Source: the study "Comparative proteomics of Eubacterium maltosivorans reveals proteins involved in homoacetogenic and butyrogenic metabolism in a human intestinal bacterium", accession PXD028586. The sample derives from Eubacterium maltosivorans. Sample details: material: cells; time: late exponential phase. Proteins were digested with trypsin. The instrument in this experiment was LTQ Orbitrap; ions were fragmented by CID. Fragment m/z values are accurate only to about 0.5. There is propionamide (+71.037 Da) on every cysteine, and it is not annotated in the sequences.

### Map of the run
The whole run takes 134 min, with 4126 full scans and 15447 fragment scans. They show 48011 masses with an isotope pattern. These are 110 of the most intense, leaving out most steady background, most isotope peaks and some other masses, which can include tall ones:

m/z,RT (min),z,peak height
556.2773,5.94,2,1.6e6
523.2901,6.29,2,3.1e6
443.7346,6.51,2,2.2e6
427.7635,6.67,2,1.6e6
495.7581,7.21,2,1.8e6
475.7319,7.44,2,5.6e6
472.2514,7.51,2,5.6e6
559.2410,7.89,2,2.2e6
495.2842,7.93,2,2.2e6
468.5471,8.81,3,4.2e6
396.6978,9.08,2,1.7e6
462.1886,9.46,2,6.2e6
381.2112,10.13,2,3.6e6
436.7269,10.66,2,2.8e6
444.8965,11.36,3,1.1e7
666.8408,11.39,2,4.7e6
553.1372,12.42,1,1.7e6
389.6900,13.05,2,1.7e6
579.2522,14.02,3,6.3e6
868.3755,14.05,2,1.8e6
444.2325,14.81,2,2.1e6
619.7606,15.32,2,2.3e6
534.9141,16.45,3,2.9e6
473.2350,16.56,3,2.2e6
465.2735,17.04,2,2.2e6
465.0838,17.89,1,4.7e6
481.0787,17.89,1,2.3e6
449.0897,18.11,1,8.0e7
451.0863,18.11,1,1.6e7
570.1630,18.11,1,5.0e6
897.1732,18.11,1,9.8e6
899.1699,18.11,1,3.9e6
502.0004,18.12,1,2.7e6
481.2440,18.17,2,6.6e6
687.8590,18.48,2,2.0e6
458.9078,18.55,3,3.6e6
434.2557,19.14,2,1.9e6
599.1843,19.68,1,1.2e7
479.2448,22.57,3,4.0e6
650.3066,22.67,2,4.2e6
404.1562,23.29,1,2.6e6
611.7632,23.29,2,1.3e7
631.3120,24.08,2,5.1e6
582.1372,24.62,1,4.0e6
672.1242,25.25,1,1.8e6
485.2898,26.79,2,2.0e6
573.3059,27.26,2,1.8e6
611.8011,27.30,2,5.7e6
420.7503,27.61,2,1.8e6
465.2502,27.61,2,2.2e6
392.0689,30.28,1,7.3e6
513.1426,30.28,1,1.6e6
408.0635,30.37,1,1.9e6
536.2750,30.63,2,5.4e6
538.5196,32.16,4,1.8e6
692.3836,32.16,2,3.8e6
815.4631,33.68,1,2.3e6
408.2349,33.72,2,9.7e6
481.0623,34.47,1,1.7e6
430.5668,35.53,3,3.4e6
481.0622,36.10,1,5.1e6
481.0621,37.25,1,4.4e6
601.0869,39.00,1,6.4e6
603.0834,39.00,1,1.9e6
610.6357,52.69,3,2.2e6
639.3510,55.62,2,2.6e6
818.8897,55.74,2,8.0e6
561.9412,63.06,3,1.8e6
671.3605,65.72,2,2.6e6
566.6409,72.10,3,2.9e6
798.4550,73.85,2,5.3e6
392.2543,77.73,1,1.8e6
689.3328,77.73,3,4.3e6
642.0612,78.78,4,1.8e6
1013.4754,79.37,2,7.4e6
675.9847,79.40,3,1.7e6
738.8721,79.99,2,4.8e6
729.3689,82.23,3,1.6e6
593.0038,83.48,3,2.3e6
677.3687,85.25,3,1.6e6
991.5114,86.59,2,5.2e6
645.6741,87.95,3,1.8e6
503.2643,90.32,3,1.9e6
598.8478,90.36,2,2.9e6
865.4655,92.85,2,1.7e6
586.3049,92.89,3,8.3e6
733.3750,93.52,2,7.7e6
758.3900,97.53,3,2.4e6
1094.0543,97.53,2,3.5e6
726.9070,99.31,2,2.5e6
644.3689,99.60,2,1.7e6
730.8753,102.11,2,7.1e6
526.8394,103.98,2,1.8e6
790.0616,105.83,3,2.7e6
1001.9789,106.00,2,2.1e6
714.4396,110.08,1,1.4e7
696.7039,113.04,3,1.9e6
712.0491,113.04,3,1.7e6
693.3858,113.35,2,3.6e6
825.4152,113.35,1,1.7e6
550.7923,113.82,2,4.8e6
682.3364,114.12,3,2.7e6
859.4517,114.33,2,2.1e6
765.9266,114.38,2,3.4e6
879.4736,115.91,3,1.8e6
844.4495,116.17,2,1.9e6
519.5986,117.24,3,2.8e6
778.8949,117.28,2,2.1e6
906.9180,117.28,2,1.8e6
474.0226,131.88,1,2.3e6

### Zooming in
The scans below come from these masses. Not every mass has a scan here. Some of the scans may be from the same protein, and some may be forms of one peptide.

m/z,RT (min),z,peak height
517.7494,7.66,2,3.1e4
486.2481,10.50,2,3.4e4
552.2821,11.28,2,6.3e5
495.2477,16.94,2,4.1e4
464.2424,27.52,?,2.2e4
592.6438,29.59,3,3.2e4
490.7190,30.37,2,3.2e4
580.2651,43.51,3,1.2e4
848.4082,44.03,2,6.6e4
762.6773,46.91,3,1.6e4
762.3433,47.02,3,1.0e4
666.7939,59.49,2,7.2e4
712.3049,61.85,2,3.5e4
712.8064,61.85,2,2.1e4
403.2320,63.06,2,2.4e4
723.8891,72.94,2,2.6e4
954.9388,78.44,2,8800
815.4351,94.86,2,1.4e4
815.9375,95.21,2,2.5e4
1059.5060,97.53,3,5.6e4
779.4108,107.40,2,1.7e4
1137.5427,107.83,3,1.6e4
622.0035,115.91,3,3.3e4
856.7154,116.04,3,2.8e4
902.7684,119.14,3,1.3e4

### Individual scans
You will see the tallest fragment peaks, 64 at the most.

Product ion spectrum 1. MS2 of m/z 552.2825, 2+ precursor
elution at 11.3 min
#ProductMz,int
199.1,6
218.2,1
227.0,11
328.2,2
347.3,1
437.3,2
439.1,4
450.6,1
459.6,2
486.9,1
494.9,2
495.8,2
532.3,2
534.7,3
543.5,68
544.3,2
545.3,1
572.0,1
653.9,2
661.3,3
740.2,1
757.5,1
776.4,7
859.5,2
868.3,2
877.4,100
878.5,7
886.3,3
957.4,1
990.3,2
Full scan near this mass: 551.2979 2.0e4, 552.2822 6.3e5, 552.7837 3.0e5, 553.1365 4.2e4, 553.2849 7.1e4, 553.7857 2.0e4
Likeliest peptide: IITDENAEAK [firm, 99%]
Source protein: Trigger factor (tig, A0A4P9CCH0)
Annotation: a2 at 199.1; b2 at 227.0; y8 2+ at 439.1; y5 at 532.3; parent-H2O 2+ at 543.5; y6 at 661.3; y7 at 776.4; y8 at 877.4; y8 M+1 at 878.5; b8 at 886.3

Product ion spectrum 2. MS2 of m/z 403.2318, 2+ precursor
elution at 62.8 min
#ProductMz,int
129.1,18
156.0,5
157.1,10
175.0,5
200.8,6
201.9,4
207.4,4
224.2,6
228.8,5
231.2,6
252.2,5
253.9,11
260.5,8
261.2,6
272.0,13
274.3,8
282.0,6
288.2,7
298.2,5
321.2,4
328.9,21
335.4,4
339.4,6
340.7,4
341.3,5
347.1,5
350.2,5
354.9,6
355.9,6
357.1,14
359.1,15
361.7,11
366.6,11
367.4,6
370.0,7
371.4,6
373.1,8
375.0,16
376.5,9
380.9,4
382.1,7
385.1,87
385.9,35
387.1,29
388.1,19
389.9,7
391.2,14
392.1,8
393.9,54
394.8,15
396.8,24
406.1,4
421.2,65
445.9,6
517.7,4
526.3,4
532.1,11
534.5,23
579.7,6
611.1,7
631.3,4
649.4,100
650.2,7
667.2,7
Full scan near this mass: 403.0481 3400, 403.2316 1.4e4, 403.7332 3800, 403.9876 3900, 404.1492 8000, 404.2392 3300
Likeliest peptide: GVDIFVR [firm, 99%]
Source protein: Ferrous iron transport protein A (CPZ25_006115, A0A4P9C624)
Annotation: a2 at 129.1; b2 at 157.1; y1 at 175.0; b3-H2O at 253.9; b3 at 272.0; y6 2+ at 375.0; b4 at 385.1; parent-H2O 2+ at 393.9; y3 at 421.2; b5 at 532.1; y4 at 534.5; y5 at 649.4; y5 M+1 at 650.2

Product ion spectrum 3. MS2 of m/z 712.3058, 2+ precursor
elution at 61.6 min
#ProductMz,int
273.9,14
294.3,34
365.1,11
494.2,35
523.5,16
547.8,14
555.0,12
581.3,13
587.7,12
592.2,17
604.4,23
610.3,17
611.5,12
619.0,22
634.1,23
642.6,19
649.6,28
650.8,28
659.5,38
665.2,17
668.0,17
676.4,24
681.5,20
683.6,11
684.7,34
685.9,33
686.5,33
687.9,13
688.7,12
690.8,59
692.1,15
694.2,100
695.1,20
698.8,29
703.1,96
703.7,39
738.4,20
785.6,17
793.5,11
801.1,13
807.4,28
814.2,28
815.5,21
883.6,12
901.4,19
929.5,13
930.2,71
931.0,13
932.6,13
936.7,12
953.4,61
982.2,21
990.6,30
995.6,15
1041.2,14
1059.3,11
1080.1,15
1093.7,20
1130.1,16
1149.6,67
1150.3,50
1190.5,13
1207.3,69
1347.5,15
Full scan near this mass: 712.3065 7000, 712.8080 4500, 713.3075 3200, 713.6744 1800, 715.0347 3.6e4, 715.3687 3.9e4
Likeliest peptide: SENYDEYSAAFK [firm, 99%]
Source protein: ABC transporter substrate-binding protein (CPZ25_014725, A0A4P9CAC2)
Annotation: y2 at 294.3; y3 at 365.1; b4 at 494.2; b5-NH3 at 592.2; y10 2+ at 604.4; y6 at 686.5; parent-H2O 2+ at 703.1; b6 at 738.4; y7 at 815.5; b7 at 901.4; y8 at 930.2; b9-H2O at 1041.2; b9 at 1059.3; y10-NH3 at 1190.5; y10 at 1207.3

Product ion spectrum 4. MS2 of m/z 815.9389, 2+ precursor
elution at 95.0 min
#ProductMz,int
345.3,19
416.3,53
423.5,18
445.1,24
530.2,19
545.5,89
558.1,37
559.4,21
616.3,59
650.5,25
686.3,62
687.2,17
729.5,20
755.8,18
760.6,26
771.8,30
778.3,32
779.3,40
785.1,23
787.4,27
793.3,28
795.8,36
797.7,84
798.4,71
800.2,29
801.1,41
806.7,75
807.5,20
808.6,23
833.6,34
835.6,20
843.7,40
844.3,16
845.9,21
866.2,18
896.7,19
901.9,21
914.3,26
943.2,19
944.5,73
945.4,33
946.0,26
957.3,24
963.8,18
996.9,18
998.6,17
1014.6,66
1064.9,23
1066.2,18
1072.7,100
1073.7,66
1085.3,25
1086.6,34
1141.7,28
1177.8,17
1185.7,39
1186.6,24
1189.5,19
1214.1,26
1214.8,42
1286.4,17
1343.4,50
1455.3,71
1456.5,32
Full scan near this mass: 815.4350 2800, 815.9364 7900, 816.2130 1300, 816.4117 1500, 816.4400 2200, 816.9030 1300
Likeliest peptide: IAEMLQTNLAEAGIR selected as M+1 [firm, 99%]
Source protein: ABC transporter substrate-binding protein (CPZ25_014725, A0A4P9CAC2)
Annotation: y3 at 345.3; y4 at 416.3; b4 at 445.1; a5 at 530.2; y5 at 545.5; b5 at 558.1; y6 at 616.3; b6 at 686.3; b6 M+1 at 687.2; y7 at 729.5; b7 at 787.4; parent-H2O 2+ at 806.7; y8 at 843.7; y9 at 944.5; y9 M+1 at 945.4; b9 at 1014.6; y10 at 1072.7; y10 M+1 at 1073.7; y11 at 1185.7; y11 M+1 at 1186.6; b11 at 1214.8

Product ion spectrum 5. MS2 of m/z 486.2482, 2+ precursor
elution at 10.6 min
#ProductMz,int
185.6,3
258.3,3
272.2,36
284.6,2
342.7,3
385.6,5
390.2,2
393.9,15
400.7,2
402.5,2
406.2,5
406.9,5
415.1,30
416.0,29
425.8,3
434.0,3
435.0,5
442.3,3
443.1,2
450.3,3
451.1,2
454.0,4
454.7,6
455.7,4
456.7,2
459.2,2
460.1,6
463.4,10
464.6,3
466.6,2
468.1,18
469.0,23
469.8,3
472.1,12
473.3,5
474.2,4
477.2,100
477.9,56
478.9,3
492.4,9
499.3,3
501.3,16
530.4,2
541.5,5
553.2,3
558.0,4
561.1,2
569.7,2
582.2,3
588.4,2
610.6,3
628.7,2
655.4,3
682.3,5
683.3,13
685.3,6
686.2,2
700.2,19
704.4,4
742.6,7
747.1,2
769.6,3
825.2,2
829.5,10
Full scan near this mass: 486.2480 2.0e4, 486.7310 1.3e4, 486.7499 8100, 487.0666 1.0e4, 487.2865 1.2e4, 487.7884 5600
Likeliest peptide: AASGGENIPR [firm, 99%]
Source protein: NAD glycohydrolase translocation F5/8 type C domain-containing protein (CPZ25_003315, A0A4P9C4V5)
Annotation: y2 at 272.2; parent-H2O 2+ at 477.2; y4 at 499.3; b8-H2O at 682.3; b8-NH3 at 683.3; b8 at 700.2; y7 at 742.6; y8 at 829.5

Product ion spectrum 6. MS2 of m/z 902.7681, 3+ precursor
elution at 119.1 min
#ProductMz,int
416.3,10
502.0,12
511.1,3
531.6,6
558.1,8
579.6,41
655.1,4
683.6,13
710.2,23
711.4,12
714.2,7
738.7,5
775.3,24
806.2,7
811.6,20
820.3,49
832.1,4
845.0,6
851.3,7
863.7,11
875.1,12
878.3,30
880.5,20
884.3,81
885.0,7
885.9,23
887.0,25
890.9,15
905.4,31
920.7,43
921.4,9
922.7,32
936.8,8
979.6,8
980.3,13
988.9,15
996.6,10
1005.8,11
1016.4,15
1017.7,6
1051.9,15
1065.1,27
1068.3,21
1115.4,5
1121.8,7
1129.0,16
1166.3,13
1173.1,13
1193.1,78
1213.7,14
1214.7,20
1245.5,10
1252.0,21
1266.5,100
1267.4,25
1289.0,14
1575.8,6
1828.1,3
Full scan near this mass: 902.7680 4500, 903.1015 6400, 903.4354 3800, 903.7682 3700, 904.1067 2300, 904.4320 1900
Likeliest peptide: QLSSQGLSLNDYLGYMGSNVEQFR [tentative, 60%]
Source protein: Trigger factor (tig, A0A4P9CCH0), if the peptide is right
Annotation: b4 at 416.3; y4 at 579.6; b13 2+ at 710.2; b7 at 714.2; b14 2+ at 738.7; y6-NH3 at 775.3; b15-H2O 2+ at 811.6; b15 2+ at 820.3; b16 2+ at 885.9; b17-H2O 2+ at 905.4; b21 2+ at 1129.0; b22 2+ at 1193.1; b23 2+ at 1266.5; b17 at 1828.1

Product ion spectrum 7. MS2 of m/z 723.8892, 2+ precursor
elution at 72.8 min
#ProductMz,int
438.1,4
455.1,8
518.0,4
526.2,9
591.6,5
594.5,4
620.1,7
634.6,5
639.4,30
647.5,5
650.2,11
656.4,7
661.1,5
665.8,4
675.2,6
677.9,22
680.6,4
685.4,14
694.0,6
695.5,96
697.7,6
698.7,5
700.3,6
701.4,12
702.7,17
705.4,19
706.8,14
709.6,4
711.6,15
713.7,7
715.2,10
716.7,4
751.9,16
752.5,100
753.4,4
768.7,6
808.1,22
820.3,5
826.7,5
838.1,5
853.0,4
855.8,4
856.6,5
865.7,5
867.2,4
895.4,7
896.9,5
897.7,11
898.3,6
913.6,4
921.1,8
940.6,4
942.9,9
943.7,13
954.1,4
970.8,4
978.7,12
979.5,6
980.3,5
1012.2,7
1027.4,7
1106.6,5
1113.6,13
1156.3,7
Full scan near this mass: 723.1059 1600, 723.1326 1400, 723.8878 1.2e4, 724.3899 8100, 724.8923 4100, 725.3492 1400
Likeliest peptide: ARNIALLPYTSNN [firm, 99%]
Source protein: Small ribosomal subunit protein bS18 (rpsR, A0A4P9C9Q1)
Annotation: b4-NH3 at 438.1; b4 at 455.1; b5 at 526.2; b6 at 639.4; y6 at 695.5; parent-H2O 2+ at 715.2; b7 at 752.5; b7 M+1 at 753.4; b10 at 1113.6

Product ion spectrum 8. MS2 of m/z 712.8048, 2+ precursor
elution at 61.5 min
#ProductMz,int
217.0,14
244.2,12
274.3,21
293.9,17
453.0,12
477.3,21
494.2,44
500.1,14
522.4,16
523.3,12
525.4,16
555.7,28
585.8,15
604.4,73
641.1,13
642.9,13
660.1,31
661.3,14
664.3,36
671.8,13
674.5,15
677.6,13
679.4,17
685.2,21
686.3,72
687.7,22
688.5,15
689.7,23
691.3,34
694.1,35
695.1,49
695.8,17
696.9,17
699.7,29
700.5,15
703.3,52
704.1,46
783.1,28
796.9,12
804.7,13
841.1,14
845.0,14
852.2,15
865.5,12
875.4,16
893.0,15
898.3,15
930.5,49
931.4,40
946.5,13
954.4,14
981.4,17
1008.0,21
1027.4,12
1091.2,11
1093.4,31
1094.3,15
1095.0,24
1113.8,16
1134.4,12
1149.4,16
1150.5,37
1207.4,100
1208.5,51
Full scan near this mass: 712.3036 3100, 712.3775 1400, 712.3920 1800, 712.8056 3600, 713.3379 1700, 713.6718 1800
Likeliest peptide: SENYDEYSAAFK selected as M+1 [firm, 98%]
Source protein: ABC transporter substrate-binding protein (CPZ25_014725, A0A4P9CAC2)
Annotation: b2 at 217.0; y2 at 293.9; b4 at 494.2; y10 2+ at 604.4; y6 at 686.3; parent-H2O 2+ at 703.3; y8 at 930.5; y9 at 1093.4; y9 M+1 at 1094.3; y10 at 1207.4; y10 M+1 at 1208.5

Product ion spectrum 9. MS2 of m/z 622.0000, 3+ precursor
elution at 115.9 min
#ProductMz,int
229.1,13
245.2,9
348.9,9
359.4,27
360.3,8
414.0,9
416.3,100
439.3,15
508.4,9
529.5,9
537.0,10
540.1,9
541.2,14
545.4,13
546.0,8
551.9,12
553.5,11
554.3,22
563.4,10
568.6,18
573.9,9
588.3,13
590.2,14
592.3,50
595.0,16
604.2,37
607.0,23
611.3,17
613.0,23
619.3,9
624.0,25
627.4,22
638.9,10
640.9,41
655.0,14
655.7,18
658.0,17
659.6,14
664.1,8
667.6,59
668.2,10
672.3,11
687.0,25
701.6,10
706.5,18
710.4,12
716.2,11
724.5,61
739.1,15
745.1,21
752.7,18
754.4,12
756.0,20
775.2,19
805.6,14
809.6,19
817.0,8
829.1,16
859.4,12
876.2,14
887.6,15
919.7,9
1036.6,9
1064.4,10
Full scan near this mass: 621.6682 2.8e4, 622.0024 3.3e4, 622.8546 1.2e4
Likeliest peptide: TDASLKNDVYNLLGIRA selected as M+1 [firm, 98%]
Source protein: GTP cyclohydrolase 1 (folE, A0A4P9C6U5)
Annotation: y3 at 359.4; y3 M+1 at 360.3; y4 at 416.3; y5 at 529.5; b10 2+ at 554.3; y16 3+ or a6 at 588.3; b16 3+ at 592.3; b11 2+ at 611.3; b12 2+ at 667.6; b13 2+ at 724.5; y13 2+ at 745.1; b15 2+ at 809.6; b16 2+ at 887.6; y8 at 919.7

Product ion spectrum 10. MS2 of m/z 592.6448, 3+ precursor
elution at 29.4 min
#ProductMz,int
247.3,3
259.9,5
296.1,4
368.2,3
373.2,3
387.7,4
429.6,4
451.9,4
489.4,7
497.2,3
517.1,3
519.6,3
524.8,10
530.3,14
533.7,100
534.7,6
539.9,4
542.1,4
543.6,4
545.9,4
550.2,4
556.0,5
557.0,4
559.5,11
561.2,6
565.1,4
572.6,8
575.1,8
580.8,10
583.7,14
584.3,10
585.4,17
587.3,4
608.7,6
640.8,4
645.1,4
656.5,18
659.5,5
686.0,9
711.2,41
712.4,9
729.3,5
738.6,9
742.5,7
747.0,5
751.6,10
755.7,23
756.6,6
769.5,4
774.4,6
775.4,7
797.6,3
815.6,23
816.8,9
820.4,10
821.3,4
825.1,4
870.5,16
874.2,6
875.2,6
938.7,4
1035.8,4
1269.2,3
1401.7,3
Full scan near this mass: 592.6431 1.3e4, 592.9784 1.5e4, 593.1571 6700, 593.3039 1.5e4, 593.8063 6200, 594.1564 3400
Likeliest peptide: HETEVDYKDVATLKK [firm, 99%]
Source protein: Small ribosomal subunit protein bS18 (rpsR, A0A4P9C9Q1)
Annotation: b3 at 368.2; y7 2+ at 387.7; y8 2+ at 451.9; y4 at 489.4; b4 at 497.2; y9 2+ at 533.7; b9 2+ at 559.5; b10 2+ at 608.7; y6 at 659.5; b12-H2O 2+ at 686.0; b6 at 711.2; b6 M+1 at 712.4; b13 2+ at 751.6; y13 2+ at 755.7; y7 at 774.4; b14 2+ at 815.6; y14 2+ at 820.4; b7 at 874.2

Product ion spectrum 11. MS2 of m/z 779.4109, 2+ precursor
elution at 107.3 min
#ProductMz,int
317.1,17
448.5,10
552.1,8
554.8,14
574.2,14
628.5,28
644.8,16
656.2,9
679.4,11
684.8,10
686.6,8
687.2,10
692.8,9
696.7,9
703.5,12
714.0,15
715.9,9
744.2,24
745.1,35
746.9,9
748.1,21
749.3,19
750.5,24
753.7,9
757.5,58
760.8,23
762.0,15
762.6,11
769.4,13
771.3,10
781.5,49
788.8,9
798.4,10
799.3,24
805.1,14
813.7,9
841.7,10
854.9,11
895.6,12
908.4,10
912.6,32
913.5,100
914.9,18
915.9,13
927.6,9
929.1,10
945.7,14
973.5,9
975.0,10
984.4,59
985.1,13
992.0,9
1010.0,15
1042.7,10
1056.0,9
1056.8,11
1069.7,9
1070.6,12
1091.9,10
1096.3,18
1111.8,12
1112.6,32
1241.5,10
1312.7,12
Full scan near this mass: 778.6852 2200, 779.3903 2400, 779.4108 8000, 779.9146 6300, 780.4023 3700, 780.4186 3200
Likeliest peptide: MNAEQAPGIALAIMK [firm, 99%]
Source protein: ABC transporter substrate-binding protein (CPZ25_014725, A0A4P9CAC2)
Annotation: b3 at 317.1; b5 at 574.2; y14 2+ at 714.0; b8 at 799.3; b9 at 912.6; y9 at 913.5; y10 at 984.4; y11 at 1112.6; y12 at 1241.5; y13 at 1312.7

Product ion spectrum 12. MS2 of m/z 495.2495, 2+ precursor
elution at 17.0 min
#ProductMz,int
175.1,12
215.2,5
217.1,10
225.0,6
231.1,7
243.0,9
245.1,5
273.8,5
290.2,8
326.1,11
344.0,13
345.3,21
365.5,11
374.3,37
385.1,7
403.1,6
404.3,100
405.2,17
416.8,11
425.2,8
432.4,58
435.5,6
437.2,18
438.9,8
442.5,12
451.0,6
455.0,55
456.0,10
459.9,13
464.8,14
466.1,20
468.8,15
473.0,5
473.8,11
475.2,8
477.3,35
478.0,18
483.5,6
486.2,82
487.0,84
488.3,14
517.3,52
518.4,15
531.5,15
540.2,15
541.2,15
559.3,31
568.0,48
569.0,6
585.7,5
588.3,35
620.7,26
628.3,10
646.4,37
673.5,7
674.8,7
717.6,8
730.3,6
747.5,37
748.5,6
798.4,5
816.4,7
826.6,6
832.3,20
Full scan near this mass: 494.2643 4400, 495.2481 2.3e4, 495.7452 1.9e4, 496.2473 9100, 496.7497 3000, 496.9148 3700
Likeliest peptide: EITEINDR [firm, 99%]
Source protein: Peptide deformylase (def, A0A4P9C6J2)
Annotation: y1 at 175.1; a2 at 215.2; b2-H2O at 225.0; b2 at 243.0; y2 at 290.2; b3 at 344.0; y6 2+ at 374.3; y3 at 404.3; y3 M+1 at 405.2; parent-H2O 2+ at 486.2; y4 at 517.3; y4 M+1 at 518.4; y5 at 646.4; y6-NH3 at 730.3; y6 at 747.5; y6 M+1 at 748.5; b7-NH3 at 798.4

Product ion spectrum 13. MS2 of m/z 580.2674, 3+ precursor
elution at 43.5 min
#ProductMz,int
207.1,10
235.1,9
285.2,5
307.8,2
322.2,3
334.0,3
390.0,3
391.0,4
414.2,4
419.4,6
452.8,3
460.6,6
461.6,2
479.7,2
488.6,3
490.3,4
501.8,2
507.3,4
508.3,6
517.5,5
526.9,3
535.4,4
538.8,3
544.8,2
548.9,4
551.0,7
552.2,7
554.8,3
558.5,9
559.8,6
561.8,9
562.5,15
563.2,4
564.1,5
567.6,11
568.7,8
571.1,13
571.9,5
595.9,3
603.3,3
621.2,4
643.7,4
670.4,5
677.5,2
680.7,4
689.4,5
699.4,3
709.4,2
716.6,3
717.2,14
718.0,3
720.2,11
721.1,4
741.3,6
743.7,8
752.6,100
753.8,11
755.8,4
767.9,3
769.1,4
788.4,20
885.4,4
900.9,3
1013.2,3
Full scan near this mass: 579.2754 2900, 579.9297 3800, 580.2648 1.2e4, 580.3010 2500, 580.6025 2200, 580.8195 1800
Likeliest peptide: YAASM(ox)QQDFEEFKK selected as M+1 [fair, 80%]; else YAASM(ox)Q(deam)QDFEEFKK [speculative, 10%]; else YAASM(ox)QQ(deam)DFEEFKK [speculative, 5%]
Source protein: Trigger factor (tig, A0A4P9CCH0)
Annotation for the leading candidate: a2 at 207.1; b2 at 235.1; y11 2+ at 717.2; y12 2+ at 752.6; y13 2+ at 788.4

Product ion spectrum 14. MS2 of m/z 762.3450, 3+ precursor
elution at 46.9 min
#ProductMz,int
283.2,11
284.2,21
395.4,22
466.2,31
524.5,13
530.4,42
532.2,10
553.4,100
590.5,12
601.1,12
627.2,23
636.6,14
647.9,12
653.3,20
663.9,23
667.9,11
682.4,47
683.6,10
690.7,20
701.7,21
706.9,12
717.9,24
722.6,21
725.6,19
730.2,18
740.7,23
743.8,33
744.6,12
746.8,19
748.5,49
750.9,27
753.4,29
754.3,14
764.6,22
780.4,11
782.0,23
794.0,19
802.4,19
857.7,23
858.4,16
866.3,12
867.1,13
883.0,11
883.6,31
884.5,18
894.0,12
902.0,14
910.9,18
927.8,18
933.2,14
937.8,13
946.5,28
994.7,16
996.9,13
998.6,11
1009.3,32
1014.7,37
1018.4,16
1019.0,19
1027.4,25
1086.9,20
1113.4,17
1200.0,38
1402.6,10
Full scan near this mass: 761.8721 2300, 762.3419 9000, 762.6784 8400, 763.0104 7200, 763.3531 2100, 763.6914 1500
Likeliest peptide: IGTTYKNDGYSAMNSESAYGR [firm, 99%]
Source protein: ABC transporter substrate-binding protein (CPZ25_014725, A0A4P9CAC2)
Annotation: y3 at 395.4; y4 at 466.2; y5 at 553.4; b11 2+ at 601.1; b12 2+ at 636.6; y6 at 682.4; b15 2+ or y15-H2O 2+ at 802.4; y8 at 883.6; y8 M+1 at 884.5; y9 at 1014.7; y20 2+ at 1086.9; b10 at 1113.4; b13 at 1402.6

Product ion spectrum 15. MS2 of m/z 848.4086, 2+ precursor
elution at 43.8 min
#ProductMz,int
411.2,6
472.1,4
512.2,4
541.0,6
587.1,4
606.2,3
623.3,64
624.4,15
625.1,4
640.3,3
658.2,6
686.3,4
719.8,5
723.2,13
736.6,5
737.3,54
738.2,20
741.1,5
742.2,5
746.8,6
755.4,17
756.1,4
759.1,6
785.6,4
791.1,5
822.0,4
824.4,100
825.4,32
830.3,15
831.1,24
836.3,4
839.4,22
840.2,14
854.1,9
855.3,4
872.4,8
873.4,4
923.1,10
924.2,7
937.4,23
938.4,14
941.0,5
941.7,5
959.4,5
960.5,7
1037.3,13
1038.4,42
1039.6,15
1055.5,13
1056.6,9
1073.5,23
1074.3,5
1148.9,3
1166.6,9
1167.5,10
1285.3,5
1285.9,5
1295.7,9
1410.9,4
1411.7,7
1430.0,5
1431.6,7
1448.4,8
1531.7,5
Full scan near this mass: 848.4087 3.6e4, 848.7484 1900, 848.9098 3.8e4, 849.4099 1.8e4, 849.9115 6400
Likeliest peptide: VSVDEQTISNPDYTK [firm, 99%]
Source protein: ABC transporter substrate-binding protein (CPZ25_014725, A0A4P9CAC2)
Annotation: y3 at 411.2; b5-H2O at 512.2; y5-NH3 at 606.2; y5 at 623.3; y5 M+1 at 624.4; b6-H2O at 640.3; b6 at 658.2; y6 at 737.3; y6 M+1 at 738.2; y13 2+ at 755.4; y7 at 824.4; y7 M+1 at 825.4; parent-H2O 2+ at 839.4; parent-NH3 2+ at 840.2; b8 at 872.4; b8 M+1 at 873.4; y8 at 937.4; y8 M+1 at 938.4; b9 at 959.4; y9 at 1038.4; y9 M+1 at 1039.6; b10-H2O at 1055.5; b10-H2O M+1 at 1056.6; b10 at 1073.5; b10 M+1 at 1074.3; y10 at 1166.6; y11 at 1295.7; b13-NH3 at 1431.6; b14-H2O at 1531.7

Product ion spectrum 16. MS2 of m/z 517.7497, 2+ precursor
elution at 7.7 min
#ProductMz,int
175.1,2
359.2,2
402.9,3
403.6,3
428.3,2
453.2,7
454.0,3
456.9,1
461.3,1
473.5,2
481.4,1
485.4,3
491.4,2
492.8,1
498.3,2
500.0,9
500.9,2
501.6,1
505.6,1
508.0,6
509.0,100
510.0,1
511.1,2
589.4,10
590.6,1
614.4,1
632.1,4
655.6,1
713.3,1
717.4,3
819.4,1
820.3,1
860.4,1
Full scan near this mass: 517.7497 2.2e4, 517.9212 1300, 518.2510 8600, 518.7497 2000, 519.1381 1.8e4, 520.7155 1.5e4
Likeliest peptide: EGMKADVER [firm, 99%]
Source protein: Trigger factor (tig, A0A4P9CCH0)
Annotation: y8 2+ at 453.2; b5-NH3 or y4-H2O at 500.0; parent-H2O 2+ at 509.0; y5 at 589.4; b6 at 632.1; y6 at 717.4

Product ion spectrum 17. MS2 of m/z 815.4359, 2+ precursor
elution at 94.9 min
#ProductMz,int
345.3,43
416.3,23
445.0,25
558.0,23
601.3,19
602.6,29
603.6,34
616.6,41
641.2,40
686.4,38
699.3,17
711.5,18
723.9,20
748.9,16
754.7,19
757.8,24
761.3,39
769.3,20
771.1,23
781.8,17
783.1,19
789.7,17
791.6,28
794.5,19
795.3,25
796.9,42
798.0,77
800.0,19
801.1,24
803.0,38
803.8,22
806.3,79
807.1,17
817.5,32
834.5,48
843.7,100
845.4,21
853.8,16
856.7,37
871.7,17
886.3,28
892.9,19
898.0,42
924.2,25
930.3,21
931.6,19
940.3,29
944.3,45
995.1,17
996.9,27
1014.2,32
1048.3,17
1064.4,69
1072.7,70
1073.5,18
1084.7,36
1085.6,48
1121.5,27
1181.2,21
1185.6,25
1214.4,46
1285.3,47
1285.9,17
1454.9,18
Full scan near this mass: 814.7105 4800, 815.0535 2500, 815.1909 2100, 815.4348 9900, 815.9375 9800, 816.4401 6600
Likeliest peptide: IAEMLQTNLAEAGIR [firm, 99%]
Source protein: ABC transporter substrate-binding protein (CPZ25_014725, A0A4P9CAC2)
Annotation: y3 at 345.3; y4 at 416.3; y6 at 616.6; b6 at 686.4; y7-H2O at 711.5; parent-H2O 2+ at 806.3; y8 at 843.7; y9 at 944.3; y10 at 1072.7; y10 M+1 at 1073.5; b10 at 1085.6; y11 at 1185.6

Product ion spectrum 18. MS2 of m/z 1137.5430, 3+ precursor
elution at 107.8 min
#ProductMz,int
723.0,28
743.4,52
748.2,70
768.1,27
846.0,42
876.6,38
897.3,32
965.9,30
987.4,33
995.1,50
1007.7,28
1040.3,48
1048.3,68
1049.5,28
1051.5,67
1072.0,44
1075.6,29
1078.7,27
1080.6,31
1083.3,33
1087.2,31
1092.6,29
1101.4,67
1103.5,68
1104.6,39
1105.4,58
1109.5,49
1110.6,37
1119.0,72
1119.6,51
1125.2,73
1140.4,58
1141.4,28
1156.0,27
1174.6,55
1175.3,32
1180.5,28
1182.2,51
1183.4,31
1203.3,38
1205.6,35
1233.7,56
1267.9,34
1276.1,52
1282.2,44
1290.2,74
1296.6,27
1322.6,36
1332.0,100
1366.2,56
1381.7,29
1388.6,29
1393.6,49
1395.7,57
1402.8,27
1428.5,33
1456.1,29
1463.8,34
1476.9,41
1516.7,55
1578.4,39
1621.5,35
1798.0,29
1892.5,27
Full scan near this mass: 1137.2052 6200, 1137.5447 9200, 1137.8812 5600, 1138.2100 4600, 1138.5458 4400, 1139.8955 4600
Likeliest peptide: APMAGISYGAENLKDN(deam)SLDTAWVEGASGSGVGER [tentative, 60%]; else APMAGISYGAEN(deam)LKDNSLDTAWVEGASGSGVGER [speculative, 15%]; else APMAGISYGAENLKDNSLDTAWVEGASGSGVGER selected as M+1 [speculative, 5%]
Source protein: NAD glycohydrolase translocation F5/8 type C domain-containing protein (CPZ25_003315, A0A4P9C4V5), if the peptide is right
Annotation for the leading candidate: y8 at 748.2; y17 2+ at 846.0; b11 at 1048.3; b11 M+1 at 1049.5; y22 2+ at 1125.2; y23 2+ at 1182.2; b23 2+ at 1203.3; b24 2+ at 1267.9; y25 2+ at 1282.2; b25 2+ at 1296.6; b26 2+ at 1332.0; y32 2+ at 1621.5; y19 at 1892.5

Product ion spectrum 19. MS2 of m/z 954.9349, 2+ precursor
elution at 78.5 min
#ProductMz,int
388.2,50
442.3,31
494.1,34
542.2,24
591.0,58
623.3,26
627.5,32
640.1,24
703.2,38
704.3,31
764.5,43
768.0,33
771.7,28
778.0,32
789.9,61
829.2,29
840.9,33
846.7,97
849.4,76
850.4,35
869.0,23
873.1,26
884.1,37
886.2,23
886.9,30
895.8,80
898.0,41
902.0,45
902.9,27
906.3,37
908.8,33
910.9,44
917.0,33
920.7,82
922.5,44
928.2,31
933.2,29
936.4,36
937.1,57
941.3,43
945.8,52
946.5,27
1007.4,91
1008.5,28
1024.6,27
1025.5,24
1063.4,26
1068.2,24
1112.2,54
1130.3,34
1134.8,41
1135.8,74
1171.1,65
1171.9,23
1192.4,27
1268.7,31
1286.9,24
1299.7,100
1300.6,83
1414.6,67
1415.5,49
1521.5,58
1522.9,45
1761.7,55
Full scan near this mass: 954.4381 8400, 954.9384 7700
Likeliest peptide: SENYDEYSAAFKDIQK selected as M+1 [firm, 99%]
Source protein: ABC transporter substrate-binding protein (CPZ25_014725, A0A4P9CAC2)
Annotation: y3 at 388.2; b4 at 494.1; y7 at 849.4; y7 M+1 at 850.4; y15 2+ at 910.9; y8 at 920.7; parent-H2O 2+ at 945.8; y9 at 1007.4; y9 M+1 at 1008.5; b10 at 1130.3; y11 at 1299.7; y11 M+1 at 1300.6; y12 at 1414.6; y12 M+1 at 1415.5; b15 at 1761.7

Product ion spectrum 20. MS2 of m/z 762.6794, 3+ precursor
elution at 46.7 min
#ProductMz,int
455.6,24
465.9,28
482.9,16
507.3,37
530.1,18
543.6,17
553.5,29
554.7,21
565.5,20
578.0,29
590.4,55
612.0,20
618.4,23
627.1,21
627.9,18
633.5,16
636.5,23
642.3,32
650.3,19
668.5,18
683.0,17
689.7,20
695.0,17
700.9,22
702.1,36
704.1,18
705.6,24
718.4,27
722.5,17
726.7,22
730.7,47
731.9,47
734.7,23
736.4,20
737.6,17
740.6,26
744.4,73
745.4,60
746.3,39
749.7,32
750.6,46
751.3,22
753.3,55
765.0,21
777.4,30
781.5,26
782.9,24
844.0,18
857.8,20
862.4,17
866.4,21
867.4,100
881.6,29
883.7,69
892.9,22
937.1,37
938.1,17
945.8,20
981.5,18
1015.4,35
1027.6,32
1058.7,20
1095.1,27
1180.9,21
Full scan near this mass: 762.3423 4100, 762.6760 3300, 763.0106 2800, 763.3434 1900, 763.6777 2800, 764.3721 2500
Likeliest peptide: IGTTYKNDGYSAMNSESAYGR selected as M+1 [speculative, 30%]; else IGTTYKNDGYSAMN(deam)SESAYGR [speculative, 5%]
Source protein: ABC transporter substrate-binding protein (CPZ25_014725, A0A4P9CAC2), if the peptide is right
Annotation for the leading candidate: y10 2+ at 543.6; y5 at 553.5; b12 2+ or a6 at 636.5; y12 2+ at 668.5; b13 2+ at 702.1; y8 at 883.7; b19 2+ at 1027.6

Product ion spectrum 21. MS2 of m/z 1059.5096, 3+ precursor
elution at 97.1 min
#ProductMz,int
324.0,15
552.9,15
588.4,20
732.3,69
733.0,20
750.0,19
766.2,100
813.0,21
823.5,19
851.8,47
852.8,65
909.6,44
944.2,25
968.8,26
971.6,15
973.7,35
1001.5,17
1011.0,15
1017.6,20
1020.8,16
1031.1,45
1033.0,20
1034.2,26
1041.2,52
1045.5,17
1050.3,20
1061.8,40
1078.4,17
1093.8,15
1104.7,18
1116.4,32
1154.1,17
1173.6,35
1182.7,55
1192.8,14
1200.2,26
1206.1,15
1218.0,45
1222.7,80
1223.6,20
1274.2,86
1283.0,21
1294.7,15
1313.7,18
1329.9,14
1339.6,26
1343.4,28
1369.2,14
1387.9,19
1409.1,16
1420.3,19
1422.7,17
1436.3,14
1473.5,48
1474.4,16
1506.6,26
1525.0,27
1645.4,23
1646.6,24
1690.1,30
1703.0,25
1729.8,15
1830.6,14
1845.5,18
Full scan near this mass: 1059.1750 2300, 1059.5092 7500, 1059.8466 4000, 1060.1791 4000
Likeliest peptide: AAELLDQAGFVDKDGDGMRELPDGSPMNVK selected as M+1 [firm, 98%]
Source protein: ABC transporter substrate-binding protein (CPZ25_014725, A0A4P9CAC2)
Annotation: y5 at 588.4; y7 at 732.3; b15 2+ at 766.2; y15 2+ or b16 2+ at 823.5; y16 2+ or b17 2+ at 851.8; y17 2+ at 909.6; y27 3+ at 968.8; y18 2+ at 973.7; y19 2+ at 1031.1; b21 2+ at 1116.4; y21 2+ at 1154.1; y22-H2O 2+ at 1173.6; y22 2+ at 1182.7; y23 2+ at 1218.0; b23 2+ at 1222.7; b25 2+ at 1294.7; y25 2+ at 1339.6; b26 2+ at 1343.4; y13 or b14 at 1473.5; y16 or b17 at 1703.0

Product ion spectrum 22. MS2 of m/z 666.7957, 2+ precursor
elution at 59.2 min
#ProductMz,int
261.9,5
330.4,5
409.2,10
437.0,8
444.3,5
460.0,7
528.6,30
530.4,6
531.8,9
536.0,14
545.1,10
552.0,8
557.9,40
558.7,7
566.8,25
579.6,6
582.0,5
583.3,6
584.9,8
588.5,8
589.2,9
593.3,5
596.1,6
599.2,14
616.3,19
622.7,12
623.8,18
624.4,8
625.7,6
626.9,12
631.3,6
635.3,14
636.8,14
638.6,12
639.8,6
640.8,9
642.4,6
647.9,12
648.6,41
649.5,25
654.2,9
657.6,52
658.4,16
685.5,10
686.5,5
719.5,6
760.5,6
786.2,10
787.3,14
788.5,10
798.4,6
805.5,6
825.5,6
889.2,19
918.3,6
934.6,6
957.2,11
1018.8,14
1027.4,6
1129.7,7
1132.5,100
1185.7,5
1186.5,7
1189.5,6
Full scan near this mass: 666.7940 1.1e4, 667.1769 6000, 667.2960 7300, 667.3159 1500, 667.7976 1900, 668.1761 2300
Likeliest peptide: TVNETMESYMK [firm, 99%]
Source protein: Trigger factor (tig, A0A4P9CCH0)
Annotation: b4 at 444.3; y4 at 528.6; y9-H2O 2+ at 557.9; y9 2+ at 566.8; y5 at 657.6; y5 M+1 at 658.4; b7 at 805.5; y8 at 1018.8; y9 at 1132.5

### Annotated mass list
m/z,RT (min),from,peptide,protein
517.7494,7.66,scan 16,EGMKADVER,tig
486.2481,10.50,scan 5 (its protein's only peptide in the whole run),AASGGENIPR,NAD glycohydrolase translocation F5/8 type C domain-containing protein (A0A4P9C4V5) (rests on one peptide)
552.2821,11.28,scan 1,IITDENAEAK,tig
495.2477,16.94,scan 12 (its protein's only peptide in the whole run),EITEINDR,def (rests on one peptide)
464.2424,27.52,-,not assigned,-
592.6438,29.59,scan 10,HETEVDYKDVATLKK,rpsR
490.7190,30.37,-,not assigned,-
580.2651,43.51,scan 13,YAASM(ox)QQDFEEFKK selected as M+1 (uncertain),tig
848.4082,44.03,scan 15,VSVDEQTISNPDYTK,ABC transporter substrate-binding protein (A0A4P9CAC2)
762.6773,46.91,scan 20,IGTTYKNDGYSAMNSESAYGR selected as M+1 (only a guess),"ABC transporter substrate-binding protein (A0A4P9CAC2), if the peptide is right"
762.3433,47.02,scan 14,IGTTYKNDGYSAMNSESAYGR,ABC transporter substrate-binding protein (A0A4P9CAC2)
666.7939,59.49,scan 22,TVNETMESYMK,tig
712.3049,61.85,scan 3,SENYDEYSAAFK,ABC transporter substrate-binding protein (A0A4P9CAC2)
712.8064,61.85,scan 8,SENYDEYSAAFK selected as M+1,ABC transporter substrate-binding protein (A0A4P9CAC2)
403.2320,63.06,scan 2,GVDIFVR,Ferrous iron transport protein A (A0A4P9C624)
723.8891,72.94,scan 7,ARNIALLPYTSNN,rpsR
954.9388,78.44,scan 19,SENYDEYSAAFKDIQK selected as M+1,ABC transporter substrate-binding protein (A0A4P9CAC2)
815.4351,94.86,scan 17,IAEMLQTNLAEAGIR,ABC transporter substrate-binding protein (A0A4P9CAC2)
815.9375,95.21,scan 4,IAEMLQTNLAEAGIR selected as M+1,ABC transporter substrate-binding protein (A0A4P9CAC2)
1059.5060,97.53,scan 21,AAELLDQAGFVDKDGDGMRELPDGSPMNVK selected as M+1,ABC transporter substrate-binding protein (A0A4P9CAC2)
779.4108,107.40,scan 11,MNAEQAPGIALAIMK,ABC transporter substrate-binding protein (A0A4P9CAC2)
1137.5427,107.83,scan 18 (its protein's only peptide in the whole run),APMAGISYGAENLKDN(deam)SLDTAWVEGASGSGVGER (uncertain),"NAD glycohydrolase translocation F5/8 type C domain-containing protein (A0A4P9C4V5), if the peptide is right (rests on one peptide)"
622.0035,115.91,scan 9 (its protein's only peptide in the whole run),TDASLKNDVYNLLGIRA selected as M+1,folE (rests on one peptide)
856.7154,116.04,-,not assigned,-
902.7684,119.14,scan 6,QLSSQGLSLNDYLGYMGSNVEQFR (uncertain),"tig, if the peptide is right"

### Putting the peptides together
- Scans 1, 13, 16 and 22: 4 peptides of Trigger factor (tig, A0A4P9CCH0). These scans cover residues 152-161, 346-354 and 385-409 of its 428 residues. Scan 6 may belong here too.
- Scans 3, 4, 8, 11, 14, 15, 17, 19 and 21: 7 peptides of ABC transporter substrate-binding protein (CPZ25_014725, A0A4P9CAC2). These scans cover residues 43-63, 355-384, 397-426 and 484-514 of its 547 residues. Scan 20 may belong here too.
- Scans 7 and 10: 2 peptides of Small ribosomal subunit protein bS18 (rpsR, A0A4P9C9Q1). These scans cover residues 18-32 and 63-75 of its 75 residues.